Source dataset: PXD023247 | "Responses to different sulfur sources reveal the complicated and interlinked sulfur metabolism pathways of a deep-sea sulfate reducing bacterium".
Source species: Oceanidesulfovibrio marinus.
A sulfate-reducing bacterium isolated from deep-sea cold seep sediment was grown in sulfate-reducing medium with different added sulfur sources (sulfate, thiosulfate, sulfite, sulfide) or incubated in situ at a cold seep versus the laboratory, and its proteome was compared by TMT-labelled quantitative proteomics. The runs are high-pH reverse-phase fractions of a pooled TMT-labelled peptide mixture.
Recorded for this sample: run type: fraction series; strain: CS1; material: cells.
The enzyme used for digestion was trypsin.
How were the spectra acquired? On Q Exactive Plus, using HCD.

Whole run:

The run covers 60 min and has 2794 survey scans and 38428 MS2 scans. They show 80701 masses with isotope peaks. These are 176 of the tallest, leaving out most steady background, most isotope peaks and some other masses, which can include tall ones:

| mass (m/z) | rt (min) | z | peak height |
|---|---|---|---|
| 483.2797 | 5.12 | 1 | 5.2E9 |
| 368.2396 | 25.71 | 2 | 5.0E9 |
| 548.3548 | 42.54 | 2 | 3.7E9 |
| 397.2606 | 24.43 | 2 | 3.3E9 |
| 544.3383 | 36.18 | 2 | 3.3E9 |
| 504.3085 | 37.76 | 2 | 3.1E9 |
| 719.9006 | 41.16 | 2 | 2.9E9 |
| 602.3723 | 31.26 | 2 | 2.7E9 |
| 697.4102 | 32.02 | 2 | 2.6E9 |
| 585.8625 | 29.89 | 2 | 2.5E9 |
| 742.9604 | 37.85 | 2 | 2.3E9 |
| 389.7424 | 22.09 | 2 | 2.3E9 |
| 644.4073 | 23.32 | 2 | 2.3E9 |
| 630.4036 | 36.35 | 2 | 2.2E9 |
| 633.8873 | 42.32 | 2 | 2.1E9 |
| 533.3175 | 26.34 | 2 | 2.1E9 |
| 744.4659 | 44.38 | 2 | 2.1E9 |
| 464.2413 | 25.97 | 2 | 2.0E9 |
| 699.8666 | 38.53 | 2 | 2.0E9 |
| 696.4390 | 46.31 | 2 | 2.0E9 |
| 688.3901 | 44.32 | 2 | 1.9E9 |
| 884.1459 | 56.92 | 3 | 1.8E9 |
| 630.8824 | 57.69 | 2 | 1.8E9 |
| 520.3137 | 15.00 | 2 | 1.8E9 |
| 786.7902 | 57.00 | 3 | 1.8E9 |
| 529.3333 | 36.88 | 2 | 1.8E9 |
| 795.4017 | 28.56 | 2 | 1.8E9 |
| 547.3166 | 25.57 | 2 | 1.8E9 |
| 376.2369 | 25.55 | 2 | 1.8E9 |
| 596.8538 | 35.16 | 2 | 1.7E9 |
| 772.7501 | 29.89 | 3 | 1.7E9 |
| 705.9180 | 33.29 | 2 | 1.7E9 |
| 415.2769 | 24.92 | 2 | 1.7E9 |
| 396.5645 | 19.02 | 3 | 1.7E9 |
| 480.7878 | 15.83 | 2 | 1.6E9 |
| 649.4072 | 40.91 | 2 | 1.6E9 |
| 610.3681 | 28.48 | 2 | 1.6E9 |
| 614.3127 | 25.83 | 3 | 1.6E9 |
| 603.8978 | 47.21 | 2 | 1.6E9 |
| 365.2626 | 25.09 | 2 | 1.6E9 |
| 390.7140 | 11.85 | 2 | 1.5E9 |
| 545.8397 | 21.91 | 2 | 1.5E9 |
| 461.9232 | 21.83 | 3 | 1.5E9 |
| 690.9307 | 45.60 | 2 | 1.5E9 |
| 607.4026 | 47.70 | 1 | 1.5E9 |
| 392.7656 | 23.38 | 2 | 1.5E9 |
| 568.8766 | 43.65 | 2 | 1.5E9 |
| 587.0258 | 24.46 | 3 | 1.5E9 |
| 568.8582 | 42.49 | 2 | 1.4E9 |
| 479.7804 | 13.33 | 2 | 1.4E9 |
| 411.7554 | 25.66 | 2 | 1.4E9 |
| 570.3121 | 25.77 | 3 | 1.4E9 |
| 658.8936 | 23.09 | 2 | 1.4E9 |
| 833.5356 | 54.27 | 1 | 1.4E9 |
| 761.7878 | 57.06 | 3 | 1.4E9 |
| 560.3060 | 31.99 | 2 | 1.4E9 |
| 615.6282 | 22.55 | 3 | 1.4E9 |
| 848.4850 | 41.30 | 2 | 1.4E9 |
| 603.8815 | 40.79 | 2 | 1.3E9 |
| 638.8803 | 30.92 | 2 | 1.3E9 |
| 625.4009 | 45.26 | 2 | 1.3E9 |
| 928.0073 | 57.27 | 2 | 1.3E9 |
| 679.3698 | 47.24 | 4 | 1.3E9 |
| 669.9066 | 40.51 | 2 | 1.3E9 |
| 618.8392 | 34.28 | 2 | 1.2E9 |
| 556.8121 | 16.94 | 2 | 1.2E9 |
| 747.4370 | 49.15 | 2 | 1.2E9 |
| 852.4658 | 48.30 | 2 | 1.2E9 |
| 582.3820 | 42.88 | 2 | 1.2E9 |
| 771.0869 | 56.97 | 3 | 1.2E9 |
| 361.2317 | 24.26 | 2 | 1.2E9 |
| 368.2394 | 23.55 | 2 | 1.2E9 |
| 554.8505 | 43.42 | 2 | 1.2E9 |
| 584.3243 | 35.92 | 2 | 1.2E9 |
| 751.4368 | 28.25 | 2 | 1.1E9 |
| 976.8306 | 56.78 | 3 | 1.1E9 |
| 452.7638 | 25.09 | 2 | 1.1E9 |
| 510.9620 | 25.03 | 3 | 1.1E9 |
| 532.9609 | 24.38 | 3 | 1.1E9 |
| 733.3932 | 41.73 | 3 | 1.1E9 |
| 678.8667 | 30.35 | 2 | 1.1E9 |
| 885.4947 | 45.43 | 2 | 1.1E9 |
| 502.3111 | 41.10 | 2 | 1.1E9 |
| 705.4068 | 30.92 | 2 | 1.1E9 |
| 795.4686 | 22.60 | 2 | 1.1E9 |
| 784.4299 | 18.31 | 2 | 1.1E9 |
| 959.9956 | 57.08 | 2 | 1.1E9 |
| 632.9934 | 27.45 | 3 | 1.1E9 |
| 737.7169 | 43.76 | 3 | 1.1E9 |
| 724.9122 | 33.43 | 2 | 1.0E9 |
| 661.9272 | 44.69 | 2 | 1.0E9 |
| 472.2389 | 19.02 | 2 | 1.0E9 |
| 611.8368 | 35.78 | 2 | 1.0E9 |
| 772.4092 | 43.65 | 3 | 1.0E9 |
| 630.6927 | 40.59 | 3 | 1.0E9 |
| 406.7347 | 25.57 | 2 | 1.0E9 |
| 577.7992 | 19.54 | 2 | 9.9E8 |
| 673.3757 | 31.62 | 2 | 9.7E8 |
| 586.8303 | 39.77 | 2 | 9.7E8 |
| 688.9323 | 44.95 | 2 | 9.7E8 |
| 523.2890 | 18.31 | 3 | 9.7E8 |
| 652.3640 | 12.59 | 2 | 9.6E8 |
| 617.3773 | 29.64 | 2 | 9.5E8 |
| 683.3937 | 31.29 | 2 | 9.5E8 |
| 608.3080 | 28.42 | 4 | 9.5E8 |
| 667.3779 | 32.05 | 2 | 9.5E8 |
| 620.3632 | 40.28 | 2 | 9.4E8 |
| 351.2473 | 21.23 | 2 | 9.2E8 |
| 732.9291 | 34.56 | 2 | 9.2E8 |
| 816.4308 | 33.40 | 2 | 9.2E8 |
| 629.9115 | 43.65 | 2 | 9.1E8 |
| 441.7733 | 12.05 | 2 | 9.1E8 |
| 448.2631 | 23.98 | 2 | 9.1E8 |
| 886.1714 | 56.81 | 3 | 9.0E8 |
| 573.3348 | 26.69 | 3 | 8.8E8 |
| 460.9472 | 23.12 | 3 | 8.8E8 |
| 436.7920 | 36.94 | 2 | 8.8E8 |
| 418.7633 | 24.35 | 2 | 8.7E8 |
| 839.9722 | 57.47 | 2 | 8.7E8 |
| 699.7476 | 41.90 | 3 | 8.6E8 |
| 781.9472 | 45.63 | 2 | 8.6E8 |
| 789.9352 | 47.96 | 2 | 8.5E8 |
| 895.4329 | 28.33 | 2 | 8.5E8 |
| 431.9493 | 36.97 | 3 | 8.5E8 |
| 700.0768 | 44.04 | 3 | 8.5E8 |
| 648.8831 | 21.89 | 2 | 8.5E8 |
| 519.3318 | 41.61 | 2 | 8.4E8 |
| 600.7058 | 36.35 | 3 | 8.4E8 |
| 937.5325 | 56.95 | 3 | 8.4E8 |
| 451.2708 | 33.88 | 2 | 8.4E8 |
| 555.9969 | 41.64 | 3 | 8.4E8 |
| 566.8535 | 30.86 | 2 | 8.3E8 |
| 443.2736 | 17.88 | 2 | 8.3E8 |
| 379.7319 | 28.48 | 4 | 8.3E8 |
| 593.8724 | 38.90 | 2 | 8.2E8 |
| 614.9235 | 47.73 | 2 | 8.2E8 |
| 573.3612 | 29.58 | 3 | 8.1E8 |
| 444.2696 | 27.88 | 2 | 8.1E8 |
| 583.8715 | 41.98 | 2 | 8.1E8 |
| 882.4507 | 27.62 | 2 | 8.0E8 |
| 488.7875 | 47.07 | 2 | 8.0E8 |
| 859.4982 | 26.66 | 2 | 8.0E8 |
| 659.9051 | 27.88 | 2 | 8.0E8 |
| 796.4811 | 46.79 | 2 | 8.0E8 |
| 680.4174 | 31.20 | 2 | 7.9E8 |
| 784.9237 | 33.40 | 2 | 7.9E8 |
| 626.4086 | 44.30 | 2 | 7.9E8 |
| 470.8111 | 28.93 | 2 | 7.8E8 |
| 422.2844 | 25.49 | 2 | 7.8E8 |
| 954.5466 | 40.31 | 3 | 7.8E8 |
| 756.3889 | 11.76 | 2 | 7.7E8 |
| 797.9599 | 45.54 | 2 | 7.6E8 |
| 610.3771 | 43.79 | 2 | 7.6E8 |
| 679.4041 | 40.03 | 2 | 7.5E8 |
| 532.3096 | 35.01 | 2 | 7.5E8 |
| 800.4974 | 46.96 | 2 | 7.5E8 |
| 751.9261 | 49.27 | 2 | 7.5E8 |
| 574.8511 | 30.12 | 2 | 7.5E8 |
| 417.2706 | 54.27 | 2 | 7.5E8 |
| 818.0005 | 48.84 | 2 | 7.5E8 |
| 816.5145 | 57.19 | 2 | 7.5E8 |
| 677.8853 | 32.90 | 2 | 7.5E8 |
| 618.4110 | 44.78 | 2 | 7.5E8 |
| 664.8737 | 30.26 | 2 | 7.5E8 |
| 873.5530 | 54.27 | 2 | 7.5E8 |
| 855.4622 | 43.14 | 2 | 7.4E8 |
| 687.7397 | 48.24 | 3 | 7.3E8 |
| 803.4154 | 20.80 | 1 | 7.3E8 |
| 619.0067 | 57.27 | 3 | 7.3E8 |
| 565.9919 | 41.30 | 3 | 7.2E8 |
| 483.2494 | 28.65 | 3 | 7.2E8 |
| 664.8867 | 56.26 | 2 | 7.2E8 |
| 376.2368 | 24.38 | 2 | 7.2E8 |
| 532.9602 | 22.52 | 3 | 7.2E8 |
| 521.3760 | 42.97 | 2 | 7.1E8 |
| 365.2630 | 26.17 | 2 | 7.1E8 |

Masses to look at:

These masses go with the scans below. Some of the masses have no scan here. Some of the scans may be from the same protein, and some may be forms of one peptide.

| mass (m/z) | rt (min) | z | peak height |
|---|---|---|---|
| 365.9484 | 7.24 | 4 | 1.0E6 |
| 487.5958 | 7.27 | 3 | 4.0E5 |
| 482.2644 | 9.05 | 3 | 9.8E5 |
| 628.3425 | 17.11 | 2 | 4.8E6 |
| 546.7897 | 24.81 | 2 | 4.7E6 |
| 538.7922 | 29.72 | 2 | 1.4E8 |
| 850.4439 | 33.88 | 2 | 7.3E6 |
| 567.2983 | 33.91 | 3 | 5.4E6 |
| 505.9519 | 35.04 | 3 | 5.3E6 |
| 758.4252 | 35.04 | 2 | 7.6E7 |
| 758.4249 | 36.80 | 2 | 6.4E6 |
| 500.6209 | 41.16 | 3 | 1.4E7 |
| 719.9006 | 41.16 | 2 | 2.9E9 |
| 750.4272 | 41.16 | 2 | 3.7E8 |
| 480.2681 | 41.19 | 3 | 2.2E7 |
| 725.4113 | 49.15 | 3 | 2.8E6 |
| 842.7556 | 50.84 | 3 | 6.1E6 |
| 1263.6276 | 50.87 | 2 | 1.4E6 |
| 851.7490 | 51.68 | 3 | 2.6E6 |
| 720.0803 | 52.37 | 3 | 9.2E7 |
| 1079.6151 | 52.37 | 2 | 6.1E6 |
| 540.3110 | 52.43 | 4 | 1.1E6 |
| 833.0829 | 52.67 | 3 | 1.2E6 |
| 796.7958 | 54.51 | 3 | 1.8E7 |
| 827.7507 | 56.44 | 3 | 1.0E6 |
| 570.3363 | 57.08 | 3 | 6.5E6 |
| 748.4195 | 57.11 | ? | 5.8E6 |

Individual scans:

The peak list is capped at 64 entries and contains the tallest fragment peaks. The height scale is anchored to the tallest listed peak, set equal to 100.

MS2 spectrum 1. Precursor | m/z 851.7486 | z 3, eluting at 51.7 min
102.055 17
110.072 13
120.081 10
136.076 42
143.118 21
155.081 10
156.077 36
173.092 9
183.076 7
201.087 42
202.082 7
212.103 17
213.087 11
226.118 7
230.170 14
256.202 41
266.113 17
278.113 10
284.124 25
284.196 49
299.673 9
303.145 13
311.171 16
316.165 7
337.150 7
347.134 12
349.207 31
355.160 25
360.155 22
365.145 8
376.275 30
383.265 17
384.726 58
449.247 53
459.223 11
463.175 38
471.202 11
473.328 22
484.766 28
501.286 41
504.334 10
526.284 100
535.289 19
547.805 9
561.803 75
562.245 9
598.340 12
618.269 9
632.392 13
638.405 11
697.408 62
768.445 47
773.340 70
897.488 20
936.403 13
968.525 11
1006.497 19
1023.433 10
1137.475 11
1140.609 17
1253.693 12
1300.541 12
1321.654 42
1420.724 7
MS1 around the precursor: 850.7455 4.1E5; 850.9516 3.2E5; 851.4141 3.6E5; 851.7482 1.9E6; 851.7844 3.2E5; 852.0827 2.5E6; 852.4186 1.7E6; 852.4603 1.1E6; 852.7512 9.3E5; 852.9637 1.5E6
Shortlist:
#1 (+229.16)-GVDPVAEATAIYNSYPNVC(+57.02)FH | firm
From: OmpA-like domain-containing protein (DQK91_12675, A0A6P1ZG84)
Fragment assignments:
102.055  E immonium
110.072  H immonium
120.081  F immonium
136.076  Y immonium
156.077  y1
230.170  tag ion
303.145  y2
311.171  internal-PNV
347.134  internal-YNS-H2O
365.145  internal-YNS
463.175  y3
471.202  internal-PNVC(+57.02)
501.286  b3
562.245  y4
598.340  b4
618.269  internal-PNVC(+57.02)F
697.408  b5
768.445  b6
773.340  y6
897.488  b7
936.403  y7
968.525  b8
1023.433  y8
1137.475  y9
1140.609  b10
1253.693  b11
1300.541  y10

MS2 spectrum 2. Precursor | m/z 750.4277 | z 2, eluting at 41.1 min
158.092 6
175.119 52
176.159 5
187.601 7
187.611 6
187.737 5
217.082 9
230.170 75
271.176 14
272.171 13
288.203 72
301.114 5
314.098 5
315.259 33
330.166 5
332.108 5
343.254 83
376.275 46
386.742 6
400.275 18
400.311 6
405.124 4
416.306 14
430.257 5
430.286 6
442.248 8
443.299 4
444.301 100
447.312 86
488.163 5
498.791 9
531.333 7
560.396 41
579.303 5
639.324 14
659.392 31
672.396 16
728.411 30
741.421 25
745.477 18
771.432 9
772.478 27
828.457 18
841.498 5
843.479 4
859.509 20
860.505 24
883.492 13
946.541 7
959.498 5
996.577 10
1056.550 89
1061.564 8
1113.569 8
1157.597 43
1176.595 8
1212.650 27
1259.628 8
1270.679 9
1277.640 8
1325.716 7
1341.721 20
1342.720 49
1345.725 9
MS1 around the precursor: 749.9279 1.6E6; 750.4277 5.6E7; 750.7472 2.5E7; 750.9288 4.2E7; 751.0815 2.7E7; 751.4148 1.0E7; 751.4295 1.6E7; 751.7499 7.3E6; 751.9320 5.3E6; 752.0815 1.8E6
Shortlist:
#1 (+229.16)-LTPMGPGISELR | firm
From: OmpA-like domain-containing protein (DQK91_12675, A0A6P1ZG84)
Fragment assignments:
158.092  y1-NH3
175.119  y1
217.082  internal-SE
230.170  tag ion
271.176  y2-NH3
288.203  y2
315.259  a1
330.166  internal-ISE
343.254  b1
416.306  a2
444.301  b2
579.303  y11^2
672.396  b4
741.421  prec-H2O^2
771.432  y7
828.457  y8
883.492  b7
959.498  y9
996.577  b8
1056.550  y10
1157.597  y11
1212.650  b10

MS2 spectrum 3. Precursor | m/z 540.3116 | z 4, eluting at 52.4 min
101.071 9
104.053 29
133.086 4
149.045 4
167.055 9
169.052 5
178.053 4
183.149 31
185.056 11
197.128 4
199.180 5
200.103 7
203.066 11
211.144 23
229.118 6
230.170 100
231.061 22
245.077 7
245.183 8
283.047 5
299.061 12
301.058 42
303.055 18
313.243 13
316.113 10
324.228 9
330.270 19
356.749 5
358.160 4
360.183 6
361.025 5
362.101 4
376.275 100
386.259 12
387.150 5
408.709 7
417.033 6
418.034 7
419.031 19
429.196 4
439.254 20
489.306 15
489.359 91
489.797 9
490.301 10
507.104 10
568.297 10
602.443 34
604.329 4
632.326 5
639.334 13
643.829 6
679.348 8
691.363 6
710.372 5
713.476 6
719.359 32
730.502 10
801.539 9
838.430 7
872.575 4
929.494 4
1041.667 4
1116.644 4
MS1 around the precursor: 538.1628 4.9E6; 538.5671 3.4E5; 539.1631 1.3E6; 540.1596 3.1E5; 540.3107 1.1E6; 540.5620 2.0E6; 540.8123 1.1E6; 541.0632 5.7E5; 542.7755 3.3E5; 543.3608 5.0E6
Shortlist:
#1 DDMK(+229.16)PILDEAAQIIK(+229.16) | firm
From: OmpA-like domain-containing protein (DQK91_12675, A0A6P1ZG84)
Fragment assignments:
101.071  Q immonium
104.053  M immonium
183.149  internal-PI-CO
200.103  internal-AQ
203.066  a2
211.144  internal-PI
229.118  internal-LD
230.170  tag ion
231.061  b2
245.077  internal-DE
245.183  y2^2
316.113  internal-DEA
324.228  internal-PIL
358.160  internal-LDE
360.183  b4^2
362.101  b3
376.275  y1
387.150  internal-DEAA
408.709  b5^2
429.196  internal-LDEA
439.254  internal-PILD
489.306  internal-MK(+229.16)
489.359  y2
568.297  internal-PILDE
602.443  y3
604.329  internal-DMK(+229.16)
639.334  internal-PILDEA
643.829  b9^2
679.348  b10^2
691.363  a4
713.476  y4-NH3
719.359  b4
730.502  y4
801.539  y5
872.575  y6
929.494  b6
1116.644  y8

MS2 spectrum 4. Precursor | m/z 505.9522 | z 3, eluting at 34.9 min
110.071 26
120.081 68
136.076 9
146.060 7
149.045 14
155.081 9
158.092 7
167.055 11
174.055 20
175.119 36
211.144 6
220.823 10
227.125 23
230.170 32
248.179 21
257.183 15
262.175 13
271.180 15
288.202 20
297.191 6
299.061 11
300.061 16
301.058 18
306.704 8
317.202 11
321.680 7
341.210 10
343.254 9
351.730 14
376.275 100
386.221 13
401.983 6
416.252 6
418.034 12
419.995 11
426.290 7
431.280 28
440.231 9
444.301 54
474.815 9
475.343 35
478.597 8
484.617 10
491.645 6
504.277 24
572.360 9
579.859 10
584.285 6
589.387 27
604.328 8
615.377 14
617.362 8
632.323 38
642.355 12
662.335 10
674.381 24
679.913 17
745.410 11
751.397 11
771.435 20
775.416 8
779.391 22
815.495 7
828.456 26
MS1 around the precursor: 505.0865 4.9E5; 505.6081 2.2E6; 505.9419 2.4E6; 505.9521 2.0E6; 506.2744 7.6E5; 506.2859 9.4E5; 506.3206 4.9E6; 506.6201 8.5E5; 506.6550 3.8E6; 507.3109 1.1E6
Relative to scan 2, the neutral mass is about 15.99 Da heavier. Shared peaks include that scan's b1, b2, y1, y2, y7 and y8.
Shortlist:
#1 (+229.16)-LTPM(+15.99)GPGISELR | firm
From: OmpA-like domain-containing protein (DQK91_12675, A0A6P1ZG84)
Fragment assignments:
158.092  y1-NH3
175.119  y1
230.170  tag ion
288.202  y2
343.254  b1
386.221  y7^2
426.290  b2-H2O
444.301  b2
484.617  prec-CH4SO^3
504.277  y4
617.362  y5
674.381  y6
745.410  b5
771.435  y7
828.456  y8

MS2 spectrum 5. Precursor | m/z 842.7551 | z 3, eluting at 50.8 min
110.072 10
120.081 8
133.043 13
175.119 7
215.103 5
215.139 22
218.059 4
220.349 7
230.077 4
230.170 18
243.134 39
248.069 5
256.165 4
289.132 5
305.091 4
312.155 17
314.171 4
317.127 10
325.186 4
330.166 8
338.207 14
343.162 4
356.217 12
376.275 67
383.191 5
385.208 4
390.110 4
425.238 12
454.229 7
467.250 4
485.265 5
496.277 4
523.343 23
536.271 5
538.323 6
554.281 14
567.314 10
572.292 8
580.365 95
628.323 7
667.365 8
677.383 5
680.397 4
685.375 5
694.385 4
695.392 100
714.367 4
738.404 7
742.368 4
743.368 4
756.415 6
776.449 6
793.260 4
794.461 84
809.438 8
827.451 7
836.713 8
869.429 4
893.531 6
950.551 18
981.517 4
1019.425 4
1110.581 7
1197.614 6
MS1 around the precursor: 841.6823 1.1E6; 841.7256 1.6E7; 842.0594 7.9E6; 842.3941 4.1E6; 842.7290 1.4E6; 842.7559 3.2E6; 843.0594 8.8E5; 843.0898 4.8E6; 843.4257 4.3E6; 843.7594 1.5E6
Shortlist:
#1 EILESIAALNDC(+57.02)SC(+57.02)GVVDGFK(+229.16) | firm
From: OmpA-like domain-containing protein (DQK91_12675, A0A6P1ZG84)
Fragment assignments:
120.081  F immonium
133.043  C(cam) immonium
215.103  internal-VD
215.139  a2
218.059  internal-C(+57.02)G
230.077  internal-ND
230.170  tag ion
243.134  b2
248.069  internal-C(+57.02)S
256.165  internal-IAA
305.091  internal-SC(+57.02)G
312.155  internal-LES-H2O
314.171  internal-VVD
317.127  internal-C(+57.02)GV
330.166  internal-LES
338.207  b3-H2O
343.162  internal-LND
356.217  b3
376.275  y1
390.110  internal-NDC(+57.02)
467.250  b4-H2O
485.265  b4
523.343  y2
554.281  b5-H2O
572.292  b5
580.365  y3
667.365  b6-H2O
677.383  y4-H2O
685.375  b6
695.392  y4
738.404  b7-H2O
756.415  b7
776.449  y5-H2O
794.461  y5
809.438  b8-H2O
827.451  b8
893.531  y6
950.551  y7
1110.581  y8
1197.614  y9

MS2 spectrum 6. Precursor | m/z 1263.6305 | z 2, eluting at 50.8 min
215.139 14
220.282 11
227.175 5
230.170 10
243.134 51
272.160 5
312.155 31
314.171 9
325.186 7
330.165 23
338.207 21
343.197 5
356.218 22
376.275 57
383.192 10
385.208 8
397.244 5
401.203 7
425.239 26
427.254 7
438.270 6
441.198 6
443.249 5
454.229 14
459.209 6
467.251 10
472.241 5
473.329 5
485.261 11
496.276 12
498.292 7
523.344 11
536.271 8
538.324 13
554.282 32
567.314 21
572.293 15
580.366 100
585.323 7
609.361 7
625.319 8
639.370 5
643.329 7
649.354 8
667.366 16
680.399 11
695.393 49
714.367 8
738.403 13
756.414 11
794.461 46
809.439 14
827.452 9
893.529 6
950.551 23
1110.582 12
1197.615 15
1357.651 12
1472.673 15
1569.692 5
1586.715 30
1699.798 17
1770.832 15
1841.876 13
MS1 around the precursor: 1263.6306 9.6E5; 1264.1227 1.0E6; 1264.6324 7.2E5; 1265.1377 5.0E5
The same neutral mass as scan 5, in a different charge state and at about the same time. Shared peaks include that scan's y2, y3, y4, y5, y6, y7, y8 and y9.
Shortlist:
#1 EILESIAALNDC(+57.02)SC(+57.02)GVVDGFK(+229.16) | firm
From: OmpA-like domain-containing protein (DQK91_12675, A0A6P1ZG84)
Fragment assignments:
215.139  a2
227.175  internal-IL
230.170  tag ion
243.134  b2
272.160  internal-SIA
312.155  internal-LES-H2O
314.171  internal-VVD
330.165  internal-LES
338.207  b3-H2O
343.197  internal-SIAA
356.218  b3
376.275  y1
401.203  internal-ESIA
443.249  internal-ILES
467.251  b4-H2O
485.261  b4
523.344  y2
554.282  b5-H2O
572.293  b5
580.366  y3
667.366  b6-H2O
695.393  y4
738.403  b7-H2O
756.414  b7
794.461  y5
809.439  b8-H2O
827.452  b8
893.529  y6
950.551  y7
1110.582  y8
1197.615  y9
1357.651  y10
1472.673  y11
1569.692  y12-NH3
1586.715  y12
1699.798  y13
1770.832  y14
1841.876  y15

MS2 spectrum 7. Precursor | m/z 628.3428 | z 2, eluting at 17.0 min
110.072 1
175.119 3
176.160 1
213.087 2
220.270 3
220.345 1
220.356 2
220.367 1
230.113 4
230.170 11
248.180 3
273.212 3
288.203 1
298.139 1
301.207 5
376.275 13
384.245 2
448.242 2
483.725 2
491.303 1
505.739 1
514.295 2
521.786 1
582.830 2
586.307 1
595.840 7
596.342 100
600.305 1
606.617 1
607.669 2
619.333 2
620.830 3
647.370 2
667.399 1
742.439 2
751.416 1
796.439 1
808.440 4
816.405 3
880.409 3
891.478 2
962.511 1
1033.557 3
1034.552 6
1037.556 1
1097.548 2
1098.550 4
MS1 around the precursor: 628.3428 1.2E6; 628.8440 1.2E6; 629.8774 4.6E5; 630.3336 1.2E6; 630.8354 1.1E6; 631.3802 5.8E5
Shortlist:
#1 (+229.16)-AM(+15.99)GPYDK(+229.16) | firm
From: OmpA-like domain-containing protein (DQK91_12675, A0A6P1ZG84)
Fragment assignments:
230.170  tag ion
273.212  a1
301.207  b1
376.275  y1
384.245  b2-CH4SO
448.242  b2
491.303  y2
596.342  prec-CH4SO^2
619.333  prec-H2O^2
751.416  y4
808.440  y5
816.405  b6-CH4SO
880.409  b6
891.478  y6-CH4SO

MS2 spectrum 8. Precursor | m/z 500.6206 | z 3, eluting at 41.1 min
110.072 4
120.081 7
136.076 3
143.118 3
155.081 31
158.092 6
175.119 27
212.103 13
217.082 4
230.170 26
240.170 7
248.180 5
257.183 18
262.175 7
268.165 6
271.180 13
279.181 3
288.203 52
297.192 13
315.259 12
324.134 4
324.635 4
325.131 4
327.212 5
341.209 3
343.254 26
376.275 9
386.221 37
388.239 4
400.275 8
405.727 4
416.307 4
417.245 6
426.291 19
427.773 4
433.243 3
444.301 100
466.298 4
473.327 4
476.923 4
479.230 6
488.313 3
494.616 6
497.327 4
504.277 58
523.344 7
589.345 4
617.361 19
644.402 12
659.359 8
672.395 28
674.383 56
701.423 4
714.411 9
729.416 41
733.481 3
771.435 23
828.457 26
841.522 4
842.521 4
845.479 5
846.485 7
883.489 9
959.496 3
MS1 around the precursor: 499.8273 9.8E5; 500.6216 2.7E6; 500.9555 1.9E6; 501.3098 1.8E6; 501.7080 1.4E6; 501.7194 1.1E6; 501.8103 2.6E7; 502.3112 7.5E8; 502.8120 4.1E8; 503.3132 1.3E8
Same neutral mass as scan 2, in a different charge state and at about the same time. The peaks in common include scan 2's b2, b4, b7, y1, y2, y7, y8 and y9.
Shortlist:
#1 (+229.16)-LTPMGPGISELR | firm
From: OmpA-like domain-containing protein (DQK91_12675, A0A6P1ZG84)
Fragment assignments:
155.081  internal-GP
158.092  y1-NH3
175.119  y1
212.103  internal-GPG
217.082  internal-SE
230.170  tag ion
268.165  internal-PGI
271.180  y2-NH3
288.203  y2
315.259  a1
343.254  b1
386.221  y7^2
405.727  y8-H2O^2
416.307  a2
417.245  y3
426.291  b2-H2O
444.301  b2
494.616  prec-H2O^3
504.277  y4
523.344  b3-H2O
617.361  y5
644.402  a4
672.395  b4
674.383  y6
701.423  a5
729.416  b5
771.435  y7
828.457  y8
883.489  b7
959.496  y9

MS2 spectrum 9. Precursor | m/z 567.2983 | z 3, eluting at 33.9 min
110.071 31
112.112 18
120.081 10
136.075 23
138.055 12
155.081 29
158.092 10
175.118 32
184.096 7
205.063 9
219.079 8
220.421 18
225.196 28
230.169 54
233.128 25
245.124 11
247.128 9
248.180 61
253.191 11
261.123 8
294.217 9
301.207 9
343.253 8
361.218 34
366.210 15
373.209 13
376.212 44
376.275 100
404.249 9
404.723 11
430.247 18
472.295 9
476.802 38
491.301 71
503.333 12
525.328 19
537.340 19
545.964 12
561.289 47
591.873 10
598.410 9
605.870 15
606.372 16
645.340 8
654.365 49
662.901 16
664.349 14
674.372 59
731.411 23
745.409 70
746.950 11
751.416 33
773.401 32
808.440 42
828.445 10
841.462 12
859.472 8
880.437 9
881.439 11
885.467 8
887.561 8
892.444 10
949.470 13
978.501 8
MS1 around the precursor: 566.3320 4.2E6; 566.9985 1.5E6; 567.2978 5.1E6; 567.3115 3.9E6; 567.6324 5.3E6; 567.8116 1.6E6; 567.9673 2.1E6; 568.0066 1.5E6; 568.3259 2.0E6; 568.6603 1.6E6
Against scan 7, this peptide measures about 444.20 Da heavier. Recurring here: scan 7's b1, y1, y2, y4 and y5. Moved by the same mass: that scan's b2 to 892.444 (b6 here).
Shortlist:
#1 (+229.16)-AEMLAM(+15.99)GPYDK(+229.16) | firm
From: OmpA-like domain-containing protein (DQK91_12675, A0A6P1ZG84)
Fragment assignments:
136.075  Y immonium
155.081  internal-GP
205.063  internal-M(+15.99)G
219.079  internal-AM(+15.99)
230.169  tag ion
233.128  internal-PY-CO
261.123  internal-PY
301.207  b1
376.212  y4^2
376.275  y1
404.723  y5^2
430.247  b2
491.301  y2
545.964  prec-CH4SO^3
561.289  b3
654.365  y3
674.372  b4
745.409  b5
751.416  y4
808.440  y5
828.445  b6-CH4SO
885.467  b7-CH4SO
892.444  b6
949.470  b7

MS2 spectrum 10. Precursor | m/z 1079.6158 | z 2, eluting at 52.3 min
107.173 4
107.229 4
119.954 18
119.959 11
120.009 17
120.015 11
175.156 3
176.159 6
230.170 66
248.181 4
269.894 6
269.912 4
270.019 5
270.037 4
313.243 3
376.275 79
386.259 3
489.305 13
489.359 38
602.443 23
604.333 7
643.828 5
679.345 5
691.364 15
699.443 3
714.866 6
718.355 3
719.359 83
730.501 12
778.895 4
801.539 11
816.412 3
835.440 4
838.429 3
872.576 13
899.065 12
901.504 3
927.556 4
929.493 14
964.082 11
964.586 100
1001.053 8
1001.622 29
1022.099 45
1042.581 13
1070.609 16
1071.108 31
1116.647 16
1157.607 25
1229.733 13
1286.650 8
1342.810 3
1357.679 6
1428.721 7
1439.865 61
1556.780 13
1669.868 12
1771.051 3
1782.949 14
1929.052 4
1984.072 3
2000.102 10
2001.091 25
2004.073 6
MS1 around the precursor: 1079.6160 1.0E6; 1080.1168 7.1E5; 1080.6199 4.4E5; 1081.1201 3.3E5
The same neutral mass as scan 3, in a different charge state and at about the same time. The peaks in common include scan 3's b10^2, y1, y2, y3, y4, y5, y6 and y8.
Shortlist:
#1 DDMK(+229.16)PILDEAAQIIK(+229.16) | firm
From: OmpA-like domain-containing protein (DQK91_12675, A0A6P1ZG84)
Fragment assignments:
230.170  tag ion
376.275  y1
489.305  internal-MK(+229.16)
489.359  y2
602.443  y3
604.333  internal-DMK(+229.16)
643.828  b9^2
679.345  b10^2
691.364  a4
699.443  internal-MK(+229.16)PI
714.866  b11^2
719.359  b4
730.501  y4
778.895  b12^2
801.539  y5
816.412  b5
835.440  b13^2
872.576  y6
899.065  y12^2
901.504  a6
929.493  b6
964.586  y13^2
1001.622  y7
1022.099  y14^2
1042.581  b7
1070.609  prec-H2O^2
1071.108  prec-NH3^2
1116.647  y8
1157.607  b8
1229.733  y9
1286.650  b9
1342.810  y10
1357.679  b10
1428.721  b11
1439.865  y11
1556.780  b12
1669.868  b13
1782.949  b14

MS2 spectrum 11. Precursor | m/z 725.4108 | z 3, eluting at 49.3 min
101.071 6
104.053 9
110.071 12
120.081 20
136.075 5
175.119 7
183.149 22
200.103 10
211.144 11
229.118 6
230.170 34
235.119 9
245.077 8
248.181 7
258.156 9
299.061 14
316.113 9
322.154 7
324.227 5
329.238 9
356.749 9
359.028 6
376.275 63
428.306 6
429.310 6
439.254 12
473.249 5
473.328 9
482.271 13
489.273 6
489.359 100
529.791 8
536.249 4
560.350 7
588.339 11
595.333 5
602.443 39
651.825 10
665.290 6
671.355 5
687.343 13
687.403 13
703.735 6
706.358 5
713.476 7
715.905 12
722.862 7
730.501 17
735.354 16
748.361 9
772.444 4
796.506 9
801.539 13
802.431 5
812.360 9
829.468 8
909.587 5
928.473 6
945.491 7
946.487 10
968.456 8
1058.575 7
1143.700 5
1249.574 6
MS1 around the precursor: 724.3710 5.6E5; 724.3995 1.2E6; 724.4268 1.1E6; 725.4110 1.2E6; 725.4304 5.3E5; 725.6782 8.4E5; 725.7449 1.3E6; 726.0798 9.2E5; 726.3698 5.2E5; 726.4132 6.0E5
Relative to scan 3, this peptide measures about 15.99 Da heavier. Shared peaks include scan 3's y1, y2, y3, y4 and y5. Moved by the same mass, divided by the ion's charge: that scan's b4 to 735.354, b6 to 945.491, b9^2 to 651.825, b10^2 to 687.343.
Shortlist:
#1 DDM(+15.99)K(+229.16)PILDEAAQIIK(+229.16) | firm
From: OmpA-like domain-containing protein (DQK91_12675, A0A6P1ZG84)
Fragment assignments:
101.071  Q immonium
104.053  M immonium
183.149  internal-PI-CO
200.103  internal-AQ
211.144  internal-PI
229.118  internal-LD
230.170  tag ion
245.077  internal-DE
316.113  internal-DEA
324.227  internal-PIL
376.275  y1
439.254  internal-PILD
473.249  b6^2
489.359  y2
529.791  b7^2
602.443  y3
651.825  b9^2
671.355  b4-CH4SO
687.343  b10^2
713.476  y4-NH3
722.862  b11^2
730.501  y4
735.354  b4
801.539  y5
945.491  b6
1058.575  b7

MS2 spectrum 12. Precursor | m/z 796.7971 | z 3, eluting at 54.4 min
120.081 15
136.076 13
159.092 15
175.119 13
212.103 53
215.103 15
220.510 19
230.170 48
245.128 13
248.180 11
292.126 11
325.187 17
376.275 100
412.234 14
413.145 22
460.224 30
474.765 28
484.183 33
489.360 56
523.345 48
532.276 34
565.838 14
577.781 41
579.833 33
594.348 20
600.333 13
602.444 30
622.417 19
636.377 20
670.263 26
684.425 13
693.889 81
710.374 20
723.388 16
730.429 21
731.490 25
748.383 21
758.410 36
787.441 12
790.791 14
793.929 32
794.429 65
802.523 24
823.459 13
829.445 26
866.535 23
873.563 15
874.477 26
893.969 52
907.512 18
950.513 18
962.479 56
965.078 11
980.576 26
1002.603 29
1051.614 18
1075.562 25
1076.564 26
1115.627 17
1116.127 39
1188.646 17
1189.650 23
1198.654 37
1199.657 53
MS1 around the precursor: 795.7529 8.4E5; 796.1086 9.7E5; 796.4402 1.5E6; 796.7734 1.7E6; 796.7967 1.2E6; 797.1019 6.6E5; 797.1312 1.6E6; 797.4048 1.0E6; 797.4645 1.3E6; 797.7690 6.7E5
Relative to scan 3, this peptide measures about 230.15 Da heavier. Shared peaks include scan 3's y1, y2 and y3.
Shortlist:
#1 (+229.16)-DDMK(+229.16)PILDEAAQ(+0.98)IIK(+229.16) | firm
From: OmpA-like domain-containing protein (DQK91_12675, A0A6P1ZG84)
Fragment assignments:
230.170  tag ion
376.275  y1
460.224  b2
474.765  b4^2
489.360  y2
579.833  b6^2
602.444  y3
636.377  b7^2
693.889  b8^2
731.490  y4
758.410  b9^2
790.791  prec-H2O^3
793.929  b10^2
802.523  y5
829.445  b11^2
873.563  y6
893.969  b12^2
950.513  b13^2
965.078  y13^2
1002.603  y7

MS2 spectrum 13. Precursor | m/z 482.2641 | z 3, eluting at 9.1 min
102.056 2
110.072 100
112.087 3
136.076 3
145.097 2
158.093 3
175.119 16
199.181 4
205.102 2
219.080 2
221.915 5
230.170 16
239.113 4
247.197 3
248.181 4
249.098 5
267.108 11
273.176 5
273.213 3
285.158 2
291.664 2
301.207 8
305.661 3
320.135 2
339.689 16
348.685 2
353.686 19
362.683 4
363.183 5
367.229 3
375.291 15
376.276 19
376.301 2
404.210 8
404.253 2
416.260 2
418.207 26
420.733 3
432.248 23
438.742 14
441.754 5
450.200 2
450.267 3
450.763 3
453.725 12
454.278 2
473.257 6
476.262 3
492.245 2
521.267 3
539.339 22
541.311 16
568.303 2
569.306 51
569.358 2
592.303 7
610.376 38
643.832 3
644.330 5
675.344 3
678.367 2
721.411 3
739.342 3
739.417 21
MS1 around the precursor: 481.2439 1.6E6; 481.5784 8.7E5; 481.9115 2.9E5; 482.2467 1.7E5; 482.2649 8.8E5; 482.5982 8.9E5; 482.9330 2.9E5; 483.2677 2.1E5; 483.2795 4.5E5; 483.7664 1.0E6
Shortlist:
#1 (+229.16)-AMHHEAYK(+229.16) | firm
From: OmpA-like domain-containing protein (DQK91_12675, A0A6P1ZG84)
Fragment assignments:
102.056  E immonium
110.072  H immonium
136.076  Y immonium
230.170  tag ion
239.113  internal-HE-CO
249.098  internal-HE-H2O
267.108  internal-HE
273.213  a1
285.158  b3^2
301.207  b1
353.686  b4^2
376.276  y1
404.253  a2
418.207  b5^2
432.248  b2
438.742  y5^2
453.725  b6^2
476.262  prec-H2O^3
539.339  y2
541.311  a3
569.306  b3
610.376  y3
721.411  y4-H2O
739.417  y4

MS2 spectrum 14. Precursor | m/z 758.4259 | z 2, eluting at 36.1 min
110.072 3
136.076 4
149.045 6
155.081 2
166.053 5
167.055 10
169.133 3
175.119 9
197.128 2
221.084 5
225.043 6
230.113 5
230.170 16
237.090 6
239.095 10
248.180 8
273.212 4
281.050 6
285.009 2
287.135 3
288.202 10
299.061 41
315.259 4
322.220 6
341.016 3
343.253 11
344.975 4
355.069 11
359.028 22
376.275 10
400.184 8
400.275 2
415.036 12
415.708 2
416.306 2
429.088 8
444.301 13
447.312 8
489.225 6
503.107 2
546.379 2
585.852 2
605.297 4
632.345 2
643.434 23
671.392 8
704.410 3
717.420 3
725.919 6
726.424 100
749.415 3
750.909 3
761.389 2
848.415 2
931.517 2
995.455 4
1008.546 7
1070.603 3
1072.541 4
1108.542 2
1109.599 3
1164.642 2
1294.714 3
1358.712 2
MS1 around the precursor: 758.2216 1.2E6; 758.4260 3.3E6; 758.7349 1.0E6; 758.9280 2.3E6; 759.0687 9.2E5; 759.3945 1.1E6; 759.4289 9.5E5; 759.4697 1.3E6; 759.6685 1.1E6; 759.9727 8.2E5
Shortlist:
#1 (+229.16)-LTPM(+15.99)GPGISELR | tentative
From: OmpA-like domain-containing protein (DQK91_12675, A0A6P1ZG84), if the peptide is right
Fragment assignments:
175.119  y1
230.170  tag ion
288.202  y2
315.259  a1
343.253  b1
416.306  a2
444.301  b2
726.424  prec-CH4SO^2
749.415  prec-H2O^2
1008.546  y10-CH4SO
1072.541  y10
1109.599  y11-CH4SO
1164.642  b10-CH4SO

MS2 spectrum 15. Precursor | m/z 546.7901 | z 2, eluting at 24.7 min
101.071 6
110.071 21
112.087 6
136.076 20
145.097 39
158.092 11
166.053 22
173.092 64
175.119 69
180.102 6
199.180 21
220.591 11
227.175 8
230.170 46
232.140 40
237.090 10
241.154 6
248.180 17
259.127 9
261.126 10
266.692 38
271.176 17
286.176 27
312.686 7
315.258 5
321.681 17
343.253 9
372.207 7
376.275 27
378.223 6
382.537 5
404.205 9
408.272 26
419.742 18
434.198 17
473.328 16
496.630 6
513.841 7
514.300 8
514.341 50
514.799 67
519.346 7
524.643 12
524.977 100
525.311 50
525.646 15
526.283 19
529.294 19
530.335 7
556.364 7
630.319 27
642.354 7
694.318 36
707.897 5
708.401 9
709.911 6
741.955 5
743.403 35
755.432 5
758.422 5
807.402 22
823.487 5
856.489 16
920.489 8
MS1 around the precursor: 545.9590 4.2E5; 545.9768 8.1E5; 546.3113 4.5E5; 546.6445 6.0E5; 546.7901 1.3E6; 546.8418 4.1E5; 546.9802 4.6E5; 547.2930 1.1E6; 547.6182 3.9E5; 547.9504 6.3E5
Shortlist:
#1 TAIIM(+15.99)LSDGR | firm
From: OmpA-like domain-containing protein (DQK91_12675, A0A6P1ZG84)
Fragment assignments:
112.087  R-NH3 immonium
145.097  a2
158.092  y1-NH3
173.092  b2
175.119  y1
232.140  y2
286.176  b3
372.207  y7-CH4SO^2
404.205  y7^2
434.198  y4
630.319  y6-CH4SO
694.318  y6
743.403  y7-CH4SO
807.402  y7
856.489  y8-CH4SO
920.489  y8

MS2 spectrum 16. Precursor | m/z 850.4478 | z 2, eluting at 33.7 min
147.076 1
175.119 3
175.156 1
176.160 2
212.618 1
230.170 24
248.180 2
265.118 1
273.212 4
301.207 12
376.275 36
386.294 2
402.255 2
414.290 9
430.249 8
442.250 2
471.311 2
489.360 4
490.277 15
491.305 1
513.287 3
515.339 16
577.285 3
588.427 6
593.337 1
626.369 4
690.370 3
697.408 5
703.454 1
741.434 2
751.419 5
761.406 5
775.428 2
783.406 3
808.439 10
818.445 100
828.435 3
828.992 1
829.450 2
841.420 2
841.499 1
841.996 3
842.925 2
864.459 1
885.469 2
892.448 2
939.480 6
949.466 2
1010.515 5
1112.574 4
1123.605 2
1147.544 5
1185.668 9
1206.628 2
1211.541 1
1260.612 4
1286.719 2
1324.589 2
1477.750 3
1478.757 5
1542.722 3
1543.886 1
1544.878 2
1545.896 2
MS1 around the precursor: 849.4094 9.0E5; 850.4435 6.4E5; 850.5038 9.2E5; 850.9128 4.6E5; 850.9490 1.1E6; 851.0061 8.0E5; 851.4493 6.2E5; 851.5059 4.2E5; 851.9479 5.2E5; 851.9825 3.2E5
Same neutral mass as scan 9, at another charge and at about the same time. A modification may sit on another residue here, which would move the fragments between the two sites. Recurring here: scan 9's b1, b2, b6, b7, y1, y2, y4 and y5.
Shortlist:
#1 (+229.16)-AEM(+15.99)LAMGPYDK(+229.16) | firm
From: OmpA-like domain-containing protein (DQK91_12675, A0A6P1ZG84)
Fragment assignments:
230.170  tag ion
273.212  a1
301.207  b1
376.275  y1
402.255  a2
430.249  b2
491.305  y2
513.287  b3-CH4SO
577.285  b3
626.369  b4-CH4SO
690.370  b4
697.408  b5-CH4SO
751.419  y4
761.406  b5
808.439  y5
818.445  prec-CH4SO^2
885.469  b7-CH4SO
892.448  b6
939.480  y6
949.466  b7
1010.515  y7
1123.605  y8
1260.612  b10-CH4SO

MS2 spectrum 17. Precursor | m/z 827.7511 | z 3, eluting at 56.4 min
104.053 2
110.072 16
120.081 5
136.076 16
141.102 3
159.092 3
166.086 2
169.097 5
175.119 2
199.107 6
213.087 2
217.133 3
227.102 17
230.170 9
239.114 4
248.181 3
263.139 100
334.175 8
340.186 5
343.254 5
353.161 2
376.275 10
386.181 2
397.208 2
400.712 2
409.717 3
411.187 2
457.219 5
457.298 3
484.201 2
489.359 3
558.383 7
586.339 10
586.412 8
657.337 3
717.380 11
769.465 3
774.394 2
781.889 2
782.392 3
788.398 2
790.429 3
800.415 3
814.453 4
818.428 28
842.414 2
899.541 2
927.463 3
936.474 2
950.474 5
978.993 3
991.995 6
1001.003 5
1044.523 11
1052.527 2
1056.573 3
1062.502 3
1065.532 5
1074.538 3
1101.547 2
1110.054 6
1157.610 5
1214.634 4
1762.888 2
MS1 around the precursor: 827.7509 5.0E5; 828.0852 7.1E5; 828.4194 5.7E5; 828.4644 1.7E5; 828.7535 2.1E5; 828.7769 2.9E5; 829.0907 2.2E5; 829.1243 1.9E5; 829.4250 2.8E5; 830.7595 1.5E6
Shortlist:
#1 (+229.16)-INEMTPELGYNASLHTFAPF | firm
From: OmpA-like domain-containing protein (DQK91_12675, A0A6P1ZG84)
Fragment assignments:
104.053  M immonium
110.072  H immonium
120.081  F immonium
136.076  Y immonium
141.102  internal-AP-CO
166.086  y1
169.097  internal-AP
199.107  internal-TP
227.102  internal-PE
230.170  tag ion
239.114  internal-HT
263.139  y2
334.175  y3
340.186  internal-PEL
343.254  b1
386.181  internal-HTF
397.208  internal-PELG
457.219  internal-HTFA
457.298  b2
586.339  b3
717.380  b4
790.429  a5
800.415  b5-H2O
818.428  b5
950.474  b15^2
991.995  b16-H2O^2
1001.003  b16^2
1044.523  b7
1065.532  b17-H2O^2
1074.538  b17^2
1101.547  b18-NH3^2
1110.054  b18^2
1157.610  b8
1214.634  b9
1762.888  b14

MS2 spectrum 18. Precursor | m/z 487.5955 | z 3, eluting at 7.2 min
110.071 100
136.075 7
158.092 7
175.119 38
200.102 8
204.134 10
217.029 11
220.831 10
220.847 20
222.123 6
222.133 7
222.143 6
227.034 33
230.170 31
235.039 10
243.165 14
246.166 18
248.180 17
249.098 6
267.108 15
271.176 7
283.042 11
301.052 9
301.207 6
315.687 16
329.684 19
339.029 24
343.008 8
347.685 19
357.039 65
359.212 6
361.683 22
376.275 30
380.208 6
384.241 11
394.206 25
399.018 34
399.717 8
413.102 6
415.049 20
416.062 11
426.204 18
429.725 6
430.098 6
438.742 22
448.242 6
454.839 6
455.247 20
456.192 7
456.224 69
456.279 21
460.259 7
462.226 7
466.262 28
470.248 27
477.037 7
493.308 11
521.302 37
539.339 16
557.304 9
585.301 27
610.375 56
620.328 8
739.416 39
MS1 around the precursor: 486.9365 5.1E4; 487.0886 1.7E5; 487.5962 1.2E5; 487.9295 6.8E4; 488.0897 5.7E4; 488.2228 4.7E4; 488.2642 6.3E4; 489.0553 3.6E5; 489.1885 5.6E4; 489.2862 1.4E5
Against scan 13, this peptide measures about 15.99 Da heavier. Recurring here: scan 13's b1, y1, y2, y3, y4 and y5^2. Moved by the same mass, divided by the ion's charge: that scan's b2 to 448.242, b3 to 585.301, b4^2 to 361.683, b5^2 to 426.204.
Shortlist:
#1 (+229.16)-AM(+15.99)HHEAYK(+229.16) | firm
From: OmpA-like domain-containing protein (DQK91_12675, A0A6P1ZG84)
Fragment assignments:
110.071  H immonium
136.075  Y immonium
230.170  tag ion
301.207  b1
361.683  b4^2
376.275  y1
384.241  b2-CH4SO
426.204  b5^2
438.742  y5^2
448.242  b2
466.262  prec-CH4SO^3
521.302  b3-CH4SO
539.339  y2
557.304  a3
585.301  b3
610.375  y3
739.416  y4

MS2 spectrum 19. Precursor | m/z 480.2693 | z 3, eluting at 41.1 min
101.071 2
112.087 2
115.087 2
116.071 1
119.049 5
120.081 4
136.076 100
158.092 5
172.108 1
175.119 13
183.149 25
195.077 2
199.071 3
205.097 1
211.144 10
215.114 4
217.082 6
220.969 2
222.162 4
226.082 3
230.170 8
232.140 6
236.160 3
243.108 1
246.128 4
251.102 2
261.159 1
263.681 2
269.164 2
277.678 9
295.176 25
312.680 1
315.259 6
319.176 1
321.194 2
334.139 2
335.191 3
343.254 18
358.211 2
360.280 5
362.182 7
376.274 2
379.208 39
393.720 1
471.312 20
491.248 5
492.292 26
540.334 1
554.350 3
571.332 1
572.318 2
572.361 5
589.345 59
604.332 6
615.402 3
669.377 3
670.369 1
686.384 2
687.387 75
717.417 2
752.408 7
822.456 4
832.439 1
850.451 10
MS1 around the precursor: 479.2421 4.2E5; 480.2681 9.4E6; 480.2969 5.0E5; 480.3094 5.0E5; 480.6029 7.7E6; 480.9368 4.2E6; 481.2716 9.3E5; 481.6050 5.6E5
Shortlist:
#1 (+229.16)-IQTDYPIFGR | firm
From: OmpA-like domain-containing protein (DQK91_12675, A0A6P1ZG84)
Fragment assignments:
101.071  Q immonium
112.087  R-NH3 immonium
120.081  F immonium
136.076  Y immonium
158.092  y1-NH3
175.119  y1
183.149  internal-PI-CO
199.071  internal-TD-H2O
205.097  internal-FG
211.144  internal-PI
215.114  y2-NH3
217.082  internal-TD
230.170  tag ion
232.140  y2
261.159  internal-IF
295.176  y5^2
315.259  a1
343.254  b1
358.211  internal-PIF
362.182  y3-NH3
379.208  y3
471.312  b2
492.292  y4
554.350  b3-H2O
572.318  y5-NH3
572.361  b3
589.345  y5
669.377  b4-H2O
687.387  b4
752.408  y6
822.456  a5
832.439  b5-H2O
850.451  b5

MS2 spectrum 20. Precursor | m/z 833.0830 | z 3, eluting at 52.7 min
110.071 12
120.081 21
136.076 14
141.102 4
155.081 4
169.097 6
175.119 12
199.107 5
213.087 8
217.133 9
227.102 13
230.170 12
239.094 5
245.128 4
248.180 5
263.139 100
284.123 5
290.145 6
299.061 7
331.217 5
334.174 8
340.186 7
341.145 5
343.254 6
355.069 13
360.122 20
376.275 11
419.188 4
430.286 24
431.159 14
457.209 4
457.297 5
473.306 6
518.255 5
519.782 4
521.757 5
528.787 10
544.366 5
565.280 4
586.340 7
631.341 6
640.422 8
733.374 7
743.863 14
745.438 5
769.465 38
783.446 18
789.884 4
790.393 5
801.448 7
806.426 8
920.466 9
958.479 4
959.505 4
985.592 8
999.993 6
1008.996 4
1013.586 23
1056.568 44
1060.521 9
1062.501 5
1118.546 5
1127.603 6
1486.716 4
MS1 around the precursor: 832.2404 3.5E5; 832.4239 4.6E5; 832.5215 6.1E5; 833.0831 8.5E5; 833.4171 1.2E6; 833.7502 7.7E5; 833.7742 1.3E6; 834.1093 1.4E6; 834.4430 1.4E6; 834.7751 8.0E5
Against scan 17, this peptide measures about 16.00 Da heavier. Shared peaks include scan 17's b1, b2, b3, y2 and y3. Shifted by that mass, divided by the ion's charge: that scan's b4 to 733.374, b7 to 1060.521, b15^2 to 958.479, b16^2 to 1008.996.
Shortlist:
#1 (+229.16)-INEM(+15.99)TPELGYNASLHTFAPF | good
From: OmpA-like domain-containing protein (DQK91_12675, A0A6P1ZG84)
Fragment assignments:
110.071  H immonium
120.081  F immonium
136.076  Y immonium
230.170  tag ion
245.128  y2-H2O
263.139  y2
334.174  y3
340.186  internal-PEL
343.254  b1
457.297  b2
586.340  b3
733.374  b4
958.479  b15^2
999.993  b16-H2O^2
1008.996  b16^2
1060.521  b7

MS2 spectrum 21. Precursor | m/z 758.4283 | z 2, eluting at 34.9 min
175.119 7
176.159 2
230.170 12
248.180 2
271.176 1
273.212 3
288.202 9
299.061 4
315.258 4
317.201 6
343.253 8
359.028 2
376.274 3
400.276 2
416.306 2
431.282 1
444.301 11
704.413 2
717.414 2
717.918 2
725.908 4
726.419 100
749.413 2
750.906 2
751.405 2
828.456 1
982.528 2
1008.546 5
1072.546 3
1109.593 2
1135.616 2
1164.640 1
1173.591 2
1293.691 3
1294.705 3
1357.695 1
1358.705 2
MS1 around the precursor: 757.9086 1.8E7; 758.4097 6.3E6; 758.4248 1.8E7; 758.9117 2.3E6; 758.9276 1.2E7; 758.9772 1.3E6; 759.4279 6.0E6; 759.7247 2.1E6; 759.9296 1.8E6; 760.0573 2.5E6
Same neutral mass as scan 4, at another charge and at about the same time. The peaks in common include that scan's b1, b2, y1, y2 and y8.
Shortlist:
#1 (+229.16)-LTPM(+15.99)GPGISELR | tentative
From: OmpA-like domain-containing protein (DQK91_12675, A0A6P1ZG84), if the peptide is right
Fragment assignments:
175.119  y1
230.170  tag ion
271.176  y2-NH3
288.202  y2
315.258  a1
343.253  b1
416.306  a2
444.301  b2
726.419  prec-CH4SO^2
749.413  prec-H2O^2
828.456  y8
1008.546  y10-CH4SO
1072.546  y10
1109.593  y11-CH4SO
1164.640  b10-CH4SO
1173.591  y11

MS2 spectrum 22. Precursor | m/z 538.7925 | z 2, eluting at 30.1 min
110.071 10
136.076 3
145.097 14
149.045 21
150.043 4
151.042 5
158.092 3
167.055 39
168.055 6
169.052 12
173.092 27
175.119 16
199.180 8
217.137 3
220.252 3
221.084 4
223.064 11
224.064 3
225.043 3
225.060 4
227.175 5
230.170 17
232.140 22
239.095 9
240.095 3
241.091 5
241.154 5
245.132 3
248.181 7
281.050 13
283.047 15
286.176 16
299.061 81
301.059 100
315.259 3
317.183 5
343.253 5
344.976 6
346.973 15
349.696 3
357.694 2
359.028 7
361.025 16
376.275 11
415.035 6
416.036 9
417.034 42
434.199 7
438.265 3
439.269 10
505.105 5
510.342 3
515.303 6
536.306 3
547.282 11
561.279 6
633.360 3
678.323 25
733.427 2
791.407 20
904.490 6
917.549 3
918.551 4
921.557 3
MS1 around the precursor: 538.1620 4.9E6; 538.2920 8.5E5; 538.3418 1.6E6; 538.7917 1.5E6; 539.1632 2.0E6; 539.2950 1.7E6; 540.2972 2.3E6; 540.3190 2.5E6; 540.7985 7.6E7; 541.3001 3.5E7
Against scan 15, the neutral mass is about 16.00 Da lighter. The peaks in common include that scan's b2, b3, y1, y2 and y4. Shifted by that mass: scan 15's y6 to 678.323, y7 to 791.407, y8 to 904.490.
Shortlist:
#1 TAIIMLSDGR | firm
From: OmpA-like domain-containing protein (DQK91_12675, A0A6P1ZG84)
Fragment assignments:
145.097  a2
158.092  y1-NH3
173.092  b2
175.119  y1
232.140  y2
286.176  b3
434.199  y4
547.282  y5
678.323  y6
791.407  y7
904.490  y8

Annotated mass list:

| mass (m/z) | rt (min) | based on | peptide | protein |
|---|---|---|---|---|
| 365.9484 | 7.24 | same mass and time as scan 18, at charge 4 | (+229.16)-AM(+15.99)HHEAYK(+229.16) | OmpA-like domain-containing protein (A0A6P1ZG84) |
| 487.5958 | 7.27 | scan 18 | (+229.16)-AM(+15.99)HHEAYK(+229.16) | OmpA-like domain-containing protein (A0A6P1ZG84) |
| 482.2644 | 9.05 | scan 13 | (+229.16)-AMHHEAYK(+229.16) | OmpA-like domain-containing protein (A0A6P1ZG84) |
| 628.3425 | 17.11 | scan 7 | (+229.16)-AM(+15.99)GPYDK(+229.16) | OmpA-like domain-containing protein (A0A6P1ZG84) |
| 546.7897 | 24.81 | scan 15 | TAIIM(+15.99)LSDGR | OmpA-like domain-containing protein (A0A6P1ZG84) |
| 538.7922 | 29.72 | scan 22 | TAIIMLSDGR | OmpA-like domain-containing protein (A0A6P1ZG84) |
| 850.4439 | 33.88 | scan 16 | (+229.16)-AEM(+15.99)LAMGPYDK(+229.16) | OmpA-like domain-containing protein (A0A6P1ZG84) |
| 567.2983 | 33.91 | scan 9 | (+229.16)-AEMLAM(+15.99)GPYDK(+229.16) | OmpA-like domain-containing protein (A0A6P1ZG84) |
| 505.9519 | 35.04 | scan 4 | (+229.16)-LTPM(+15.99)GPGISELR | OmpA-like domain-containing protein (A0A6P1ZG84) |
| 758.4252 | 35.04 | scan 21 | (+229.16)-LTPM(+15.99)GPGISELR (uncertain) | OmpA-like domain-containing protein (A0A6P1ZG84), if the peptide is right |
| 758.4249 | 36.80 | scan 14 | (+229.16)-LTPM(+15.99)GPGISELR (only a guess) | OmpA-like domain-containing protein (A0A6P1ZG84), if the peptide is right |
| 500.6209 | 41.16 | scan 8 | (+229.16)-LTPMGPGISELR | OmpA-like domain-containing protein (A0A6P1ZG84) |
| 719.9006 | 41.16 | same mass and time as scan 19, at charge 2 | (+229.16)-IQTDYPIFGR | OmpA-like domain-containing protein (A0A6P1ZG84) |
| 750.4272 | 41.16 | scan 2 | (+229.16)-LTPMGPGISELR | OmpA-like domain-containing protein (A0A6P1ZG84) |
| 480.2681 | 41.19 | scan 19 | (+229.16)-IQTDYPIFGR | OmpA-like domain-containing protein (A0A6P1ZG84) |
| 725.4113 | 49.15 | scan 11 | DDM(+15.99)K(+229.16)PILDEAAQIIK(+229.16) | OmpA-like domain-containing protein (A0A6P1ZG84) |
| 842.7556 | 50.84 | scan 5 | EILESIAALNDC(+57.02)SC(+57.02)GVVDGFK(+229.16) | OmpA-like domain-containing protein (A0A6P1ZG84) |
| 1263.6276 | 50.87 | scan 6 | EILESIAALNDC(+57.02)SC(+57.02)GVVDGFK(+229.16) | OmpA-like domain-containing protein (A0A6P1ZG84) |
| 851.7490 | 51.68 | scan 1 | (+229.16)-GVDPVAEATAIYNSYPNVC(+57.02)FH | OmpA-like domain-containing protein (A0A6P1ZG84) |
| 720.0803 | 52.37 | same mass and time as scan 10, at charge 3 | DDMK(+229.16)PILDEAAQIIK(+229.16) | OmpA-like domain-containing protein (A0A6P1ZG84) |
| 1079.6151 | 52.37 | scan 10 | DDMK(+229.16)PILDEAAQIIK(+229.16) | OmpA-like domain-containing protein (A0A6P1ZG84) |
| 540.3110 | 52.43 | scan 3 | DDMK(+229.16)PILDEAAQIIK(+229.16) | OmpA-like domain-containing protein (A0A6P1ZG84) |
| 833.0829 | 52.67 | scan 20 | (+229.16)-INEM(+15.99)TPELGYNASLHTFAPF | OmpA-like domain-containing protein (A0A6P1ZG84) |
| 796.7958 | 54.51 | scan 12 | (+229.16)-DDMK(+229.16)PILDEAAQ(+0.98)IIK(+229.16) | OmpA-like domain-containing protein (A0A6P1ZG84) |
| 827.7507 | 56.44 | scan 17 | (+229.16)-INEMTPELGYNASLHTFAPF | OmpA-like domain-containing protein (A0A6P1ZG84) |
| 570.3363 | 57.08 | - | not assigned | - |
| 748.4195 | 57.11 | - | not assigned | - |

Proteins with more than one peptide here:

- Scans 1, 2, 3, 4, 5, 6, 7, 8, 9, 10, 11, 12, 13, 15, 16, 17, 18, 19, 20 and 22: 10 peptides of OmpA-like domain-containing protein (DQK91_12675, A0A6P1ZG84). These scans cover residues 47-54, 68-98, 108-129, 139-148, 152-172, 184-204 and 248-262 of its 340 residues. Scans 14 and 21 may belong here too.